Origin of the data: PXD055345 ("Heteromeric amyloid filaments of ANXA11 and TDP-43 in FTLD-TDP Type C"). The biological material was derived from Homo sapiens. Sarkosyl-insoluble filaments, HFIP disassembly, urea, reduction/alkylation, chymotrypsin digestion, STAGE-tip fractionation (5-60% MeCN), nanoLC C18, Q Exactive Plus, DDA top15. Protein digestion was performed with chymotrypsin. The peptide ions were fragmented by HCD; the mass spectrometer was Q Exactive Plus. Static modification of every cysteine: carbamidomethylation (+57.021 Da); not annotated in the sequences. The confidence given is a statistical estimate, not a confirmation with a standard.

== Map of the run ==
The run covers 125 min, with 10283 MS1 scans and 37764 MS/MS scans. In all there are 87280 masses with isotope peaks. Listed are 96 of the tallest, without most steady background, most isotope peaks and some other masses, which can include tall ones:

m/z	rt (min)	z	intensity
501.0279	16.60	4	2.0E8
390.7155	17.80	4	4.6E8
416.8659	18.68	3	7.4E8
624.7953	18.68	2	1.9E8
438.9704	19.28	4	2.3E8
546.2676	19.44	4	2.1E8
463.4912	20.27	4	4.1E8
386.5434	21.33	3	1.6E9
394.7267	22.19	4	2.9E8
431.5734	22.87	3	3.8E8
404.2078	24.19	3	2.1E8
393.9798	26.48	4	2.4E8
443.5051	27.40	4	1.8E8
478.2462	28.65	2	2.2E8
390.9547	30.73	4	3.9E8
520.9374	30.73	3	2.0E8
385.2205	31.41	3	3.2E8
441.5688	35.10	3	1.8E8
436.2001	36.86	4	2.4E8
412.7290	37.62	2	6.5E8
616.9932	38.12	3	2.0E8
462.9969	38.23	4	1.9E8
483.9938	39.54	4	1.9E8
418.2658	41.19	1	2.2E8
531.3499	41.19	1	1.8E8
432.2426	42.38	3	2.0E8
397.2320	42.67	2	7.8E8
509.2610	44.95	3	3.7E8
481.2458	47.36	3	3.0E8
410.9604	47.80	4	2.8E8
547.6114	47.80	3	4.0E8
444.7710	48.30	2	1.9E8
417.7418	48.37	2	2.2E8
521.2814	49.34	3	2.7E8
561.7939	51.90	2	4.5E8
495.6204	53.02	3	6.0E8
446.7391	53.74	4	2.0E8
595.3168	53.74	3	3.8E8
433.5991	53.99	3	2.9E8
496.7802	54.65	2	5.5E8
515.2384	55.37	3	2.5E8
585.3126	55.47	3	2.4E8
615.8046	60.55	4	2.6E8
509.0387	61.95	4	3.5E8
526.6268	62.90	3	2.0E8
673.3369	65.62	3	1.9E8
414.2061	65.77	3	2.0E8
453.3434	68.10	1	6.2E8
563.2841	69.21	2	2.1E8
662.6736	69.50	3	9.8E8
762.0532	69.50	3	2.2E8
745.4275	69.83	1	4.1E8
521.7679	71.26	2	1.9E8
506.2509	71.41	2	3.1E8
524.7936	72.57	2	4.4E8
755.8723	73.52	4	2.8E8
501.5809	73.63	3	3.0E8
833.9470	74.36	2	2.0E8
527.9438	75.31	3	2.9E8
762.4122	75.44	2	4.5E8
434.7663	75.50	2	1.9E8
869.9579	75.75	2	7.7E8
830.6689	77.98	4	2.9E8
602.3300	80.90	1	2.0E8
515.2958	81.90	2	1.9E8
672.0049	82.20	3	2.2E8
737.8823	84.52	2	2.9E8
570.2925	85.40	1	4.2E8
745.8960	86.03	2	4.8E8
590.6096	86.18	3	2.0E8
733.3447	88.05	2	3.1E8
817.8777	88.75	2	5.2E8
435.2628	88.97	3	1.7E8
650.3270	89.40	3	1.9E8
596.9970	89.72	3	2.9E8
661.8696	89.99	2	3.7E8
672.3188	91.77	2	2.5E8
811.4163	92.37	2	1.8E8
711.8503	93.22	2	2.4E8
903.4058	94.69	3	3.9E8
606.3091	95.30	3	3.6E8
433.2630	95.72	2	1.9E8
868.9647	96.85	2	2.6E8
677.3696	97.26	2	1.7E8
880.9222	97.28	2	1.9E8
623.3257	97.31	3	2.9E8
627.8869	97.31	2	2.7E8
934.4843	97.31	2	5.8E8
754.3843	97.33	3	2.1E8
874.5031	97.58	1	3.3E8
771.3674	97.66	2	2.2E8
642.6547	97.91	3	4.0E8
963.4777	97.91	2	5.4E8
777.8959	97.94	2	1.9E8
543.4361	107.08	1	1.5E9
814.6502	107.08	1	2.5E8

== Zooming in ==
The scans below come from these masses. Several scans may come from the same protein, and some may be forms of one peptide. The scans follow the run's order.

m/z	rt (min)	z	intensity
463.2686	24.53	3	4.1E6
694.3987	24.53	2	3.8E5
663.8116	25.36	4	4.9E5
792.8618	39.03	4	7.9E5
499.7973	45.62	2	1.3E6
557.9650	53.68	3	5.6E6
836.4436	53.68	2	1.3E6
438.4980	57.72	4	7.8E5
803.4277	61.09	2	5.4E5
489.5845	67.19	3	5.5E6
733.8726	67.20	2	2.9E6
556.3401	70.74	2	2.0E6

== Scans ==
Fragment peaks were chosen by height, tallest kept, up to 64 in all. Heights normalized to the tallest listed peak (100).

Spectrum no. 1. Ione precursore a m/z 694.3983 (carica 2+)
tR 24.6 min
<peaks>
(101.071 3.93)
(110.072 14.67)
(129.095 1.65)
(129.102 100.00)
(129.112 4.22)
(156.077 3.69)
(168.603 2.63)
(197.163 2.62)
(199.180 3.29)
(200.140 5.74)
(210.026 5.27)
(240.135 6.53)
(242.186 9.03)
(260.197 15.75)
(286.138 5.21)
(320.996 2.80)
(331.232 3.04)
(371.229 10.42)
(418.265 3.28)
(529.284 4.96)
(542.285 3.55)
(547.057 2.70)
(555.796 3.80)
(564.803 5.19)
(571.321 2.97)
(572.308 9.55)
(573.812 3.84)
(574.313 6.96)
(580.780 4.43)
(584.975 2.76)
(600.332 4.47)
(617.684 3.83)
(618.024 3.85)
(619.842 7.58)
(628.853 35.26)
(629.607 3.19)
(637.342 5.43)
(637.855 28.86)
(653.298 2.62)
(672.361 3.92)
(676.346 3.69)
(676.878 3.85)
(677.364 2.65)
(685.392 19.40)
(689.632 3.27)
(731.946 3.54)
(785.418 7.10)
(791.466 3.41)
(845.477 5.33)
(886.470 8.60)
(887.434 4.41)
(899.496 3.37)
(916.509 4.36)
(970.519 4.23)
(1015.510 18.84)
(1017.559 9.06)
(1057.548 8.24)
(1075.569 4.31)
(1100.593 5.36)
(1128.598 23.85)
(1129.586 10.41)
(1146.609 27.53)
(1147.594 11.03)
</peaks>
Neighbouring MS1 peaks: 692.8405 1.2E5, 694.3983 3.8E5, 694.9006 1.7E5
Likeliest peptide: LKETAAREASAKL
Reliability: 99%
Alternatives: n/a
Labelled peaks:
y2 260.197
y3 331.232
y4 418.265
y8 845.477
y9 916.509
y10 1017.559
y11 1146.609
y11(2+) 573.812
y12(2+) 637.855
b2 242.186
b3 371.229
b8 899.496
b9 970.519
b10 1057.548
b10(2+) 529.284
b11 1128.598
b11(2+) 564.803
b12(2+) 628.853
y6-H2O 600.332
y11-NH3 1129.586
b11-H2O(2+) 555.796
b12-H2O(2+) 619.842
prec-H2O(2+) 685.392
AK internal 200.140
R immonium 129.112

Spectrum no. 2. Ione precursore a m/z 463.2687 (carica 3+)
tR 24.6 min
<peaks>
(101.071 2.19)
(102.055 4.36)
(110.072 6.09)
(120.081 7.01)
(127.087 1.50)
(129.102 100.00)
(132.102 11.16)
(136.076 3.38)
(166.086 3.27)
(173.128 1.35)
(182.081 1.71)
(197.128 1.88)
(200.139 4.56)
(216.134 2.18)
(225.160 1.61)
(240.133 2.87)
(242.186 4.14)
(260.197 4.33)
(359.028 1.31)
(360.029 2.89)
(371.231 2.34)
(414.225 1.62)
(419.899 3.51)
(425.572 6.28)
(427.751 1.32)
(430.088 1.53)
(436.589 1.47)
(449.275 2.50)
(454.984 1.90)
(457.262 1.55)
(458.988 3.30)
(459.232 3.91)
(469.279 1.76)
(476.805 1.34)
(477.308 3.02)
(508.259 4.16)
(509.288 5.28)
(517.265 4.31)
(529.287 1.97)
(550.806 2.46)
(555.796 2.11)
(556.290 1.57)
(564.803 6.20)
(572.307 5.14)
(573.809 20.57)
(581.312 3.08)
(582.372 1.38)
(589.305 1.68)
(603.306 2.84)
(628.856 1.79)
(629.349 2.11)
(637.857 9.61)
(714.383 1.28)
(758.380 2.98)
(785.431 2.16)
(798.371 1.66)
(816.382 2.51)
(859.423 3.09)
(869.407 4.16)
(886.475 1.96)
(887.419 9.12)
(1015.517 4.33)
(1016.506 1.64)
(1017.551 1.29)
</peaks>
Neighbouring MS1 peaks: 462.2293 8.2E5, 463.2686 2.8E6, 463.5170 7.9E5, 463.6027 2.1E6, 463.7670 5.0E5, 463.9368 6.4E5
Same neutral mass as scan 1, in a different charge state and at about the same time. Recurring here: that scan's b2, b3, b10(2+), b11(2+), b12(2+), y2, y11(2+) and y12(2+).
Likeliest peptide: LKETAAREASAKL
Reliability: 99%
Alternatives: n/a
Labelled peaks:
y1 132.102
y2 260.197
y10(2+) 509.288
y11(2+) 573.809
y12(2+) 637.857
y12(3+) 425.572
b2 242.186
b3 371.231
b10(2+) 529.287
b11(2+) 564.803
b12(2+) 628.856
y12-NH3(2+) 629.349
b2-NH3 225.160
b11-H2O(2+) 555.796
b11-NH3(2+) 556.290
prec-H2O(3+) 457.262
E immonium 102.055

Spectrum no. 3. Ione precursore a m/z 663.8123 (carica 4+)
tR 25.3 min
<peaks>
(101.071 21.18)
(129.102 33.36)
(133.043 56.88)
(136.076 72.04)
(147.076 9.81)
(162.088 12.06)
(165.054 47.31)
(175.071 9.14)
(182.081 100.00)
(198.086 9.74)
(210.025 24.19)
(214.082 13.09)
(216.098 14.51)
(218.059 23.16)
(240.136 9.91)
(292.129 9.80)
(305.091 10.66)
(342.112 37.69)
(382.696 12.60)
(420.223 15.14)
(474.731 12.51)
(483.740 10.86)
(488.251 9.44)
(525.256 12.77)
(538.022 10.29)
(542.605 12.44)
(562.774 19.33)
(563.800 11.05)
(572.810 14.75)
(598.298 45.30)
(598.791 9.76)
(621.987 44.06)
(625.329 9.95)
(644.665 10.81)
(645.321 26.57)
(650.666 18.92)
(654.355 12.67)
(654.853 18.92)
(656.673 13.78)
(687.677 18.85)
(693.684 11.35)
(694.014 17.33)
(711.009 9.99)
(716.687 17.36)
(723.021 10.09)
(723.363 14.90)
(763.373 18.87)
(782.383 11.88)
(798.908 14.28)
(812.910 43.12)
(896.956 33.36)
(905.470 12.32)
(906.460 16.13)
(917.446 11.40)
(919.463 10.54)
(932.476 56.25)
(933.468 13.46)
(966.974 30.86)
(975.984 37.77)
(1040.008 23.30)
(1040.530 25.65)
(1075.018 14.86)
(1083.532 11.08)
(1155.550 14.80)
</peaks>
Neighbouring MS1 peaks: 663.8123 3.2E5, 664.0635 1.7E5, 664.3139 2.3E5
Likeliest peptide: AVSRHGSSPSTGASSRVPAASQSSGCY picked at isotope +1
Reliability: 99%
Alternatives: n/a
Labelled peaks:
y1 182.081
y2 342.112
b8 782.383
b10(2+) 483.740
b12(2+) 562.774
b13(2+) 598.298
b16(2+) 763.373
b17(2+) 812.910
b19(2+) 896.956
b20(2+) 932.476
b20(3+) 621.987
b21(2+) 975.984
b22(2+) 1040.008
b22(3+) 693.684
b23(2+) 1083.532
b25(2+) 1155.550
b3-H2O 240.136
b8-H2O(2+) 382.696
b10-H2O(2+) 474.731
b11-H2O(2+) 525.256
b21-H2O(2+) 966.974
b23-NH3(2+) 1075.018
SS-CO internal 147.076
SS internal 175.071
SQ-H2O internal 198.086
SQ internal 216.098
GC internal 218.059
SGC internal 305.091
Q immonium 101.071
C(cam) immonium 133.043
Y immonium 136.076
b22(3+) isotope 694.014

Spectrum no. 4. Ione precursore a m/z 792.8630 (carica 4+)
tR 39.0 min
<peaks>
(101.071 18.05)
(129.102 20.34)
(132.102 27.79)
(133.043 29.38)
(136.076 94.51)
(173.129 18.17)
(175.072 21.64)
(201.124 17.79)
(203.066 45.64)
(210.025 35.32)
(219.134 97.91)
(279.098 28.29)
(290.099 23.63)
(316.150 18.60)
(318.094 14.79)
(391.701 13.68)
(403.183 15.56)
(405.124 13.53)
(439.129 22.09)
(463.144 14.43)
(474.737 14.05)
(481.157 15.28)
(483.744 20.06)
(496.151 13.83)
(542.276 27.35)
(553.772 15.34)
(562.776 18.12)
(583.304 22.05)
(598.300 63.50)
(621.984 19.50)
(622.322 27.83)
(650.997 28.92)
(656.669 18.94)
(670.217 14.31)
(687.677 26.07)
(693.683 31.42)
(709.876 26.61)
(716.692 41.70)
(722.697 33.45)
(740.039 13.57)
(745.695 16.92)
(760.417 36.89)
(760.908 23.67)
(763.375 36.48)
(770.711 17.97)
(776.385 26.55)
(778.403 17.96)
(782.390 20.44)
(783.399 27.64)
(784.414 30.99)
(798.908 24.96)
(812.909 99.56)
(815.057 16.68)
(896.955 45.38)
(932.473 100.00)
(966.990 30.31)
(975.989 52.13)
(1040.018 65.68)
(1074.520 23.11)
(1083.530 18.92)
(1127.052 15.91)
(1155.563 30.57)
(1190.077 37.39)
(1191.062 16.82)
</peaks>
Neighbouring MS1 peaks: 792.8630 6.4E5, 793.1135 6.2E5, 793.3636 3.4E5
Likeliest peptide: AVSRHGSSPSTGASSRVPAASQSSGCYDSDSL
Reliability: 90%
Alternatives: n/a
Labelled peaks:
y1 132.102
y2 219.134
b8 782.390
b8(2+) 391.701
b10(2+) 483.744
b12(2+) 562.776
b13(2+) 598.300
b16(2+) 763.375
b17(2+) 812.909
b17(3+) 542.276
b19(2+) 896.955
b20(2+) 932.473
b20(3+) 621.984
b21(2+) 975.989
b21(3+) 650.997
b22(2+) 1040.018
b22(3+) 693.683
b23(2+) 1083.530
b23(3+) 722.697
b24(2+) 1127.052
b25(2+) 1155.563
b25(3+) 770.711
y2-H2O 201.124
y3-H2O 316.150
y4-H2O 403.183
b10-H2O(2+) 474.737
b12-H2O(2+) 553.772
b21-H2O(2+) 966.990
b23-H2O(2+) 1074.520
SS internal 175.072
DS internal 203.066
YD internal 279.098
SDS internal 290.099
DSD internal 318.094
DSDS internal 405.124
CYD internal 439.129
YDSD internal 481.157
GCYD internal 496.151
Q immonium 101.071
C(cam) immonium 133.043
Y immonium 136.076
b20(3+) isotope 622.322

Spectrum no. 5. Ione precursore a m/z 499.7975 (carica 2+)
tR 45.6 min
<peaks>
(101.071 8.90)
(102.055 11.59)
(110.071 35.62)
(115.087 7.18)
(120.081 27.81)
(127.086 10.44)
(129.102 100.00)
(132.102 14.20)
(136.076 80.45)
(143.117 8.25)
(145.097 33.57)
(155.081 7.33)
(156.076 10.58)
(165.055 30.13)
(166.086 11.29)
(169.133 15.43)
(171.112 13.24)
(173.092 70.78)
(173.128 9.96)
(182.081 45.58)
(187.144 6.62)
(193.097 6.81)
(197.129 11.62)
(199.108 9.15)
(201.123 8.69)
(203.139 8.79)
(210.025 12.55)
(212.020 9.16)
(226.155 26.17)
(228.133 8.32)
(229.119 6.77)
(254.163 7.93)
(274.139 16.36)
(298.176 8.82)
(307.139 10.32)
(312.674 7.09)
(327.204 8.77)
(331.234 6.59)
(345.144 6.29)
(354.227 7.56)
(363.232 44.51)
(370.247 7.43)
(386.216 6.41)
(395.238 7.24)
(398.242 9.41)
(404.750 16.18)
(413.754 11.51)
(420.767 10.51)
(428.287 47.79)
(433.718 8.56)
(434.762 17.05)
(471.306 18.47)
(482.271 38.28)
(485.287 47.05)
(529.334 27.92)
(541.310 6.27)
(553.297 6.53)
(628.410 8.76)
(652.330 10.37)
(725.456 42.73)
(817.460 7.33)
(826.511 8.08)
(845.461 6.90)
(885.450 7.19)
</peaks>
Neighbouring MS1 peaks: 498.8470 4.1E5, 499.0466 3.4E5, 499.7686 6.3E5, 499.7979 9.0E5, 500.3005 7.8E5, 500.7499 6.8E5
Likeliest peptide: TATPVTPKAL
Reliability: 99%
Alternatives: n/a
Labelled peaks:
y1 132.102
y2 203.139
y3 331.234
y4 428.287
y5 529.334
y6 628.410
y7 725.456
y7(2+) 363.232
y8 826.511
y8(2+) 413.754
b2 173.092
b3 274.139
y7-H2O(2+) 354.227
y8-H2O(2+) 404.750
b2-H2O 155.081
b6-H2O 553.297
a2 145.097
TPV internal 298.176
TPK internal 327.204
TPKA internal 398.242

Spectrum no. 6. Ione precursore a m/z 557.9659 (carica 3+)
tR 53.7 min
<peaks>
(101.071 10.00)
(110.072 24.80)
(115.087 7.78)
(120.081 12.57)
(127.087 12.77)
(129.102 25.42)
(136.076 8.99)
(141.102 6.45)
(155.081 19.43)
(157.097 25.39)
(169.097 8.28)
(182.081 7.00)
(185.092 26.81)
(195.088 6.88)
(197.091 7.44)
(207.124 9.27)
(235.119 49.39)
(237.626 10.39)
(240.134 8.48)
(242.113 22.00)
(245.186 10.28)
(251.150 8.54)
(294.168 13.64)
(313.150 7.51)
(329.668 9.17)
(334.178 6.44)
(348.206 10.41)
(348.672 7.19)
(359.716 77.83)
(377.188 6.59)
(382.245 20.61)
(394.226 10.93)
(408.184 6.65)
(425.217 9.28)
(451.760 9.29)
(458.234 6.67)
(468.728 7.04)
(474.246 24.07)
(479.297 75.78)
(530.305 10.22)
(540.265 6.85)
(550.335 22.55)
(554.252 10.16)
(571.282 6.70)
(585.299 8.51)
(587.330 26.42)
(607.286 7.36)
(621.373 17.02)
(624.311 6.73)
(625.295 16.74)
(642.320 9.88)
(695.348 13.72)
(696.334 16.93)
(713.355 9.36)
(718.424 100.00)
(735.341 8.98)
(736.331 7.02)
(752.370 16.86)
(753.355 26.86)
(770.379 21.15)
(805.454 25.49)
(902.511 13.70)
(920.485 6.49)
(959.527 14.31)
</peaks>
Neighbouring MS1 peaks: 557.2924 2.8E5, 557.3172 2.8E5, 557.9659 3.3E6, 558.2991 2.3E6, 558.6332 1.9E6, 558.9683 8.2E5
Likeliest peptide: QGKEQAAGPSPAAPHLL
Reliability: 99%
Alternatives: n/a
Labelled peaks:
y2 245.186
y3 382.245
y4 479.297
y5 550.335
y6 621.373
y7 718.424
y7(2+) 359.716
y8 805.454
y9 902.511
y9(2+) 451.760
y10 959.527
b5 571.282
b6 642.320
b7 713.355
b8 770.379
y8-H2O(2+) 394.226
b4-H2O 425.217
b5-NH3 554.252
b6-H2O 624.311
b6-NH3 625.295
b6-NH3(2+) 313.150
b7-H2O 695.348
b7-NH3 696.334
b7-NH3(2+) 348.672
b8-H2O 752.370
b8-NH3 753.355
b10-H2O(2+) 468.728
a1 101.071
GP-CO internal 127.087
PA-CO internal 141.102
GP internal 155.081
PS-CO internal 157.097
PA internal 169.097
PS internal 185.092
PH-CO internal 207.124
PH internal 235.119
PAA internal 240.134
GPS internal 242.113
HL internal 251.150
PHL internal 348.206
PAAPH internal 474.246
PAAPHL internal 587.330
H immonium 110.072

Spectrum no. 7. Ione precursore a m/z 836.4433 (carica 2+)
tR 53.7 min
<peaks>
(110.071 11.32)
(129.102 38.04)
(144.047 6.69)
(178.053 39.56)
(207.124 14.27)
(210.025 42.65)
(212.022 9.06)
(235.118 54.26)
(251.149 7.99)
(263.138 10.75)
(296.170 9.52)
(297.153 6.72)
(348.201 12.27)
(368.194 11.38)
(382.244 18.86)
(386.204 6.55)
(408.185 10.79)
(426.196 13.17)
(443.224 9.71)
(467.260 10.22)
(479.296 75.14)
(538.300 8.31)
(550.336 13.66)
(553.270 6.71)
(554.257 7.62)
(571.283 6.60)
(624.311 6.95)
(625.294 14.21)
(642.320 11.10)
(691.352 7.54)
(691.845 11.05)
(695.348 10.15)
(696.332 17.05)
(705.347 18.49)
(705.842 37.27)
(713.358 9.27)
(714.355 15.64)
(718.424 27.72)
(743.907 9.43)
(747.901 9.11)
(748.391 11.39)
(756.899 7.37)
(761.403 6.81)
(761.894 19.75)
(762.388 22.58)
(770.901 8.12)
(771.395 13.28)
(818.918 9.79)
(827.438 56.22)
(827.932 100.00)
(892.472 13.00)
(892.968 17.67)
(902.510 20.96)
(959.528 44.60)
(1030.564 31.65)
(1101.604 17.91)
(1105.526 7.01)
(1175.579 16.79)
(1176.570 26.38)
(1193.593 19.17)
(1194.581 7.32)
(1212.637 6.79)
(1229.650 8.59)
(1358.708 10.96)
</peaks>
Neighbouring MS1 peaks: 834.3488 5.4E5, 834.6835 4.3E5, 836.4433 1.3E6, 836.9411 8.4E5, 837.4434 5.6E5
The same neutral mass as scan 6, in a different charge state and at about the same time. Recurring here: scan 6's b6, b7, y3, y4, y5, y7, y9 and y10.
Likeliest peptide: QGKEQAAGPSPAAPHLL
Reliability: 99%
Alternatives: n/a
Labelled peaks:
y3 382.244
y4 479.296
y5 550.336
y7 718.424
y9 902.510
y10 959.528
y11 1030.564
y12 1101.604
y13 1229.650
y14 1358.708
y15(2+) 743.907
b4 443.224
b5 571.283
b6 642.320
b7 713.358
b13 1193.593
b15(2+) 714.355
b16(2+) 770.901
y13-NH3 1212.637
b3-H2O 296.170
b3-NH3 297.153
b4-NH3 426.196
b5-H2O 553.270
b5-NH3 554.257
b6-H2O 624.311
b6-NH3 625.294
b7-H2O 695.348
b7-NH3 696.332
b12-NH3 1105.526
b13-H2O 1175.579
b13-NH3 1176.570
b15-H2O(2+) 705.347
b15-NH3(2+) 705.842
b16-H2O(2+) 761.894
b16-NH3(2+) 762.388
prec-H2O(2+) 827.438
prec-NH3(2+) 827.932
PH-CO internal 207.124
PH internal 235.118
HL internal 251.149
PHL internal 348.201
KEQ-H2O internal 368.194
KEQ internal 386.204
H immonium 110.071

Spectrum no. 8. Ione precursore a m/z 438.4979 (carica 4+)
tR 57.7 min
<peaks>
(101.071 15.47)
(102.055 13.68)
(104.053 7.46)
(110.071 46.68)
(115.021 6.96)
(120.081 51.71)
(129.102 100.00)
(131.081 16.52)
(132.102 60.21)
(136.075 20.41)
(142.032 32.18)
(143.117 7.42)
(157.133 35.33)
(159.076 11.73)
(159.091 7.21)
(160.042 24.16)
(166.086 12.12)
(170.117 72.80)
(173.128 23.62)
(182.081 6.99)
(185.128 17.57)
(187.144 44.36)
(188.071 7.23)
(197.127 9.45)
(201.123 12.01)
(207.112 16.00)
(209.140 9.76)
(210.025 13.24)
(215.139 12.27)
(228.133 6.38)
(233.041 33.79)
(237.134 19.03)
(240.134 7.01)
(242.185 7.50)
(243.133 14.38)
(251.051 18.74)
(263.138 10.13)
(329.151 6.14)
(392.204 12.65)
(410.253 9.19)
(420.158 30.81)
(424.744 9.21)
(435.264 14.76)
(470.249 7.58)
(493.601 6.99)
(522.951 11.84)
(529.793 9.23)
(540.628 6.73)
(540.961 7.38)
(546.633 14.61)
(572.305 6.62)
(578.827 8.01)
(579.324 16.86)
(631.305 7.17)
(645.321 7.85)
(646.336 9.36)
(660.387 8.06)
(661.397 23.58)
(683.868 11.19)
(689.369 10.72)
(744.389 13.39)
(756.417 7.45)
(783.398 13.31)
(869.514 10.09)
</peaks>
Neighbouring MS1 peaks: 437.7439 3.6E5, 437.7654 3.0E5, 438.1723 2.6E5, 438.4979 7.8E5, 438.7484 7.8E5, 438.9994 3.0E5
Likeliest peptide: LASLKQDLVHKEQEL
Reliability: 98%
Alternatives: n/a
Labelled peaks:
y1 132.102
y5 646.336
y6 783.398
y6(2+) 392.204
y11(2+) 683.868
y13(3+) 522.951
y14(3+) 546.633
b2 185.128
b7 756.417
b8 869.514
b8(2+) 435.264
b14(3+) 540.628
y2-H2O 243.133
a2 157.133
Q immonium 101.071
E immonium 102.055
H immonium 110.071
b14(3+) isotope 540.961

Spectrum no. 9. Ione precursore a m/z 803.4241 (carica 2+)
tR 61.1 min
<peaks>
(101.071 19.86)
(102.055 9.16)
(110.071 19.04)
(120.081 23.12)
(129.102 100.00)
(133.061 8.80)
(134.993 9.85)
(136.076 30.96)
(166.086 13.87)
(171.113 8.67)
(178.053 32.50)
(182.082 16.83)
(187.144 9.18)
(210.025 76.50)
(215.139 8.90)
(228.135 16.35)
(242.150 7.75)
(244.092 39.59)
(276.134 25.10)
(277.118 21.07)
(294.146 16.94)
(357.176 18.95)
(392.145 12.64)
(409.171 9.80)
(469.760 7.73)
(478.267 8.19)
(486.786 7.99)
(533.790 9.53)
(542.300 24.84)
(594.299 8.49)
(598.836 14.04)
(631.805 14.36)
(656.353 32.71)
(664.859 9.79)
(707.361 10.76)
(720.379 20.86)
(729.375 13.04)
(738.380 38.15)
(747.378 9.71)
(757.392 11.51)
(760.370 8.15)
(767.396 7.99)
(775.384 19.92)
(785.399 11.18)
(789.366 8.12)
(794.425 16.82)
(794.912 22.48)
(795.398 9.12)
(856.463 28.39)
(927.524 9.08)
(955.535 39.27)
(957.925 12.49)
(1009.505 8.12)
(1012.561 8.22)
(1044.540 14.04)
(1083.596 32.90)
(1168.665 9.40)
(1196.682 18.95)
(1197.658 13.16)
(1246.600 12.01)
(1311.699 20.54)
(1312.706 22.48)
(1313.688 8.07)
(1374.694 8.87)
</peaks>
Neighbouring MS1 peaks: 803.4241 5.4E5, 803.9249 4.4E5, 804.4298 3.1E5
Likeliest peptide: SRKQQEVVQIDQF picked at isotope +1
Reliability: 99%
Alternatives: n/a
Labelled peaks:
y1 166.086
y2 294.146
y3 409.171
b6 757.392
b7 856.463
b8 955.535
b8(2+) 478.267
b9 1083.596
b9(2+) 542.300
b10 1196.682
b10(2+) 598.836
b11 1311.699
b11(2+) 656.353
b12(2+) 720.379
y2-H2O 276.134
y2-NH3 277.118
y3-NH3 392.145
b8-NH3(2+) 469.760
b9-NH3(2+) 533.790
prec-NH3(2+) 794.425
QEV internal 357.176
Q immonium 101.071
E immonium 102.055
F immonium 120.081
b11 isotope 1312.706

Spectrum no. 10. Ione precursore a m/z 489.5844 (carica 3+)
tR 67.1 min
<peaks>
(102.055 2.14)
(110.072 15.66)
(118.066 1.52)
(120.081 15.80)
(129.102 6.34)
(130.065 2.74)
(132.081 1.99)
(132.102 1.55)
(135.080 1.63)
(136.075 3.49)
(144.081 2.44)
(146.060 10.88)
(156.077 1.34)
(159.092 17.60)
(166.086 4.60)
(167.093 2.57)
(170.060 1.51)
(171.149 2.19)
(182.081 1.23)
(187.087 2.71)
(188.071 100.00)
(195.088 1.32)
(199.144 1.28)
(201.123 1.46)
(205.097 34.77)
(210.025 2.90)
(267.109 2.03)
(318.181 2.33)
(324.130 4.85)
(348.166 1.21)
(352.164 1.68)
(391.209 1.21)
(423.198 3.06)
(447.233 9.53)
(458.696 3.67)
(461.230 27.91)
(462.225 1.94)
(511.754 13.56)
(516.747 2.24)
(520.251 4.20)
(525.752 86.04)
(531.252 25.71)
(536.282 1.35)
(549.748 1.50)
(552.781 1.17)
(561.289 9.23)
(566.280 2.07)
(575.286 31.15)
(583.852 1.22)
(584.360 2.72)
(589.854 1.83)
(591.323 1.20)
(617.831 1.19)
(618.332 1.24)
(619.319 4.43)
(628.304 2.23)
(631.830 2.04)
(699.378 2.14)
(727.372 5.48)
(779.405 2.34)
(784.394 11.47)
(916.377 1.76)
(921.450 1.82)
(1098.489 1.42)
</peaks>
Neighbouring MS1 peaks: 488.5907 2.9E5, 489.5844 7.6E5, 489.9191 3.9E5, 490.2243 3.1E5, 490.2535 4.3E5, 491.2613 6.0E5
Likeliest peptide: RSATDPVGHEVIW
Reliability: 99%
Alternatives: n/a
Labelled peaks:
y1 205.097
y2 318.181
b5 531.252
b6 628.304
b7 727.372
b8 784.394
b9 921.450
b9(2+) 461.230
b10(2+) 525.752
b11(2+) 575.286
b12(2+) 631.830
y1-H2O 187.087
b10-H2O(2+) 516.747
b11-H2O(2+) 566.280
a7 699.378
GH-CO internal 167.093
GH internal 195.088
HE internal 267.109
GHE internal 324.130
PVGH internal 391.209
VGHE internal 423.198
PVGHE internal 520.251
PVGHEV internal 619.319
E immonium 102.055
H immonium 110.072
W immonium 159.092

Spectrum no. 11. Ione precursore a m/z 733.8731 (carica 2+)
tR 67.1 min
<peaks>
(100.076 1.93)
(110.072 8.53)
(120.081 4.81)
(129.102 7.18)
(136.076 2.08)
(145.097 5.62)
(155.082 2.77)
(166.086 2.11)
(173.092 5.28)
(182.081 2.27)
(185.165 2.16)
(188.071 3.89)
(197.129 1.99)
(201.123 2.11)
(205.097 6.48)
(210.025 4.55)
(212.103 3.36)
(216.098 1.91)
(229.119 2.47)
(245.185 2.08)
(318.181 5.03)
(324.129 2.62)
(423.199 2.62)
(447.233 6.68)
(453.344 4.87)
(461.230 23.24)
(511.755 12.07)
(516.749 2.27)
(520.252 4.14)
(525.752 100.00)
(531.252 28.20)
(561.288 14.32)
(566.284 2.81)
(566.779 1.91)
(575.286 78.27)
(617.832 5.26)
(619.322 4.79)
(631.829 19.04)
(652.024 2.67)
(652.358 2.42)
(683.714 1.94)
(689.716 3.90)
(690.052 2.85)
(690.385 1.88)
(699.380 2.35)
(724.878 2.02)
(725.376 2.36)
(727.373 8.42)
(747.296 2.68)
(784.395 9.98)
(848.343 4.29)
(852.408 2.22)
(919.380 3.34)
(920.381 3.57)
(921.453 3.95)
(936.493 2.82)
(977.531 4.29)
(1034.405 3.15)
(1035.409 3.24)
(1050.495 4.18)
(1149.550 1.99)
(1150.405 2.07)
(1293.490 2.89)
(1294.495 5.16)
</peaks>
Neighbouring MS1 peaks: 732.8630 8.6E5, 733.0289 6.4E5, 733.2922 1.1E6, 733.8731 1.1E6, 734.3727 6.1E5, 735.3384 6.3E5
The same neutral mass as scan 10, in a different charge state and at about the same time. Shared peaks include that scan's b8, b9, b9(2+), b10(2+), b11(2+), b12(2+), y1 and y2.
Likeliest peptide: RSATDPVGHEVIW
Reliability: 99%
Alternatives: n/a
Labelled peaks:
y1 205.097
y2 318.181
y8 936.493
b5 531.252
b7 727.373
b8 784.395
b9 921.453
b9(2+) 461.230
b10 1050.495
b10(2+) 525.752
b11(2+) 575.286
b12(2+) 631.829
b10-H2O(2+) 516.749
b11-H2O(2+) 566.284
a7 699.380
AT-CO internal 145.097
AT-H2O internal 155.082
AT internal 173.092
PV internal 197.129
EV-CO internal 201.123
EV internal 229.119
GHE internal 324.129
VGHE internal 423.199
PVGHE internal 520.252
PVGHEV internal 619.322
H immonium 110.072

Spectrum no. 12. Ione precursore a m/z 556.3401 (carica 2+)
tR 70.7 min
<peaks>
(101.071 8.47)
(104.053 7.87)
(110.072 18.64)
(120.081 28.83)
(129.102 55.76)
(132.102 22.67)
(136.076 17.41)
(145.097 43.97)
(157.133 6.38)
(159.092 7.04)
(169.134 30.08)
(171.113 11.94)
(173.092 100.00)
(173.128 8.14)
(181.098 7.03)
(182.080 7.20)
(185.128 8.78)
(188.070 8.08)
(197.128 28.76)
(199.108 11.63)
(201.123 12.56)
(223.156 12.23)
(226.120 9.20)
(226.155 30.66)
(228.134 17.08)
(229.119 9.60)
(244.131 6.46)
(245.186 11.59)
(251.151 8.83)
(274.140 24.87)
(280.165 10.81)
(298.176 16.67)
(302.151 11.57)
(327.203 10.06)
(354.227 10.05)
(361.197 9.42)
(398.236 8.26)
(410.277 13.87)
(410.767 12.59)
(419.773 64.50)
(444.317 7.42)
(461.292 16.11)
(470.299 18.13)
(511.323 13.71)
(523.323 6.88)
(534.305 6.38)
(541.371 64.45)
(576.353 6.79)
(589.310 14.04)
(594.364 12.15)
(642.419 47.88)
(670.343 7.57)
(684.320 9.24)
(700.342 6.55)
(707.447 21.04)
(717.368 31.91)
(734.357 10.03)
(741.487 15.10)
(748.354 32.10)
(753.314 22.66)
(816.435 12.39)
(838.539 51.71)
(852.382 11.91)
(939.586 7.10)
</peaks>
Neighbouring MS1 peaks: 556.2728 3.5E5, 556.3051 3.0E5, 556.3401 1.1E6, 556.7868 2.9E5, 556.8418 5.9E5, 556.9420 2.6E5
Compared with scan 5, this peptide measures about 113.09 Da heavier. Recurring here: that scan's b2, b3 and y1. Shifted by that mass: that scan's y3 to 444.317 (y4 here), y4 to 541.371 (y5 here), y5 to 642.419 (y6 here), y6 to 741.487 (y7 here), y7 to 838.539 (y8 here).
Likeliest peptide: TATPVTPKALL
Reliability: 99%
Alternatives: n/a
Labelled peaks:
y1 132.102
y2 245.186
y4 444.317
y5 541.371
y6 642.419
y7 741.487
y8 838.539
y8(2+) 419.773
y9 939.586
y9(2+) 470.299
b2 173.092
b3 274.140
y8-H2O(2+) 410.767
y9-H2O(2+) 461.292
a2 145.097
AL-CO internal 157.133
PV-CO internal 169.134
TP-CO internal 171.113
VT-CO internal 173.128
TP-H2O internal 181.098
AL internal 185.128
PV internal 197.128
TP internal 199.108
VT internal 201.123
PK internal 226.155
TPV-H2O internal 280.165
TPV internal 298.176
TPK internal 327.203
PKAL internal 410.277
PVTPK internal 523.323
PVTPKA internal 594.364

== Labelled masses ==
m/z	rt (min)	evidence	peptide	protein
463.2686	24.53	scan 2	LKETAAREASAKL	FBXO41
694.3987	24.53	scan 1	LKETAAREASAKL	FBXO41
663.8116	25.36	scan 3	AVSRHGSSPSTGASSRVPAASQSSGCY picked at isotope +1	FBXO41
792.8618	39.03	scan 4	AVSRHGSSPSTGASSRVPAASQSSGCYDSDSL	FBXO41
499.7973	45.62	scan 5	TATPVTPKAL	FBXO41
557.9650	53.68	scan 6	QGKEQAAGPSPAAPHLL	FBXO41
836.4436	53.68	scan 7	QGKEQAAGPSPAAPHLL	FBXO41
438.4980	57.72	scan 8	LASLKQDLVHKEQEL	FBXO41
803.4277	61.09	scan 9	SRKQQEVVQIDQF picked at isotope +1	FBXO41
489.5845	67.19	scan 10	RSATDPVGHEVIW	FBXO41
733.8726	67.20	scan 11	RSATDPVGHEVIW	FBXO41
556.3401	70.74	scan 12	TATPVTPKALL	FBXO41

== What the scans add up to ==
- Scans 1, 2, 3, 4, 5, 6, 7, 8, 9, 10, 11 and 12: 9 peptides of F-box only protein 41 (FBXO41, Q8TF61). These scans cover residues 90-106, 283-323, 391-422, 692-704 and 803-813 of its 875 residues.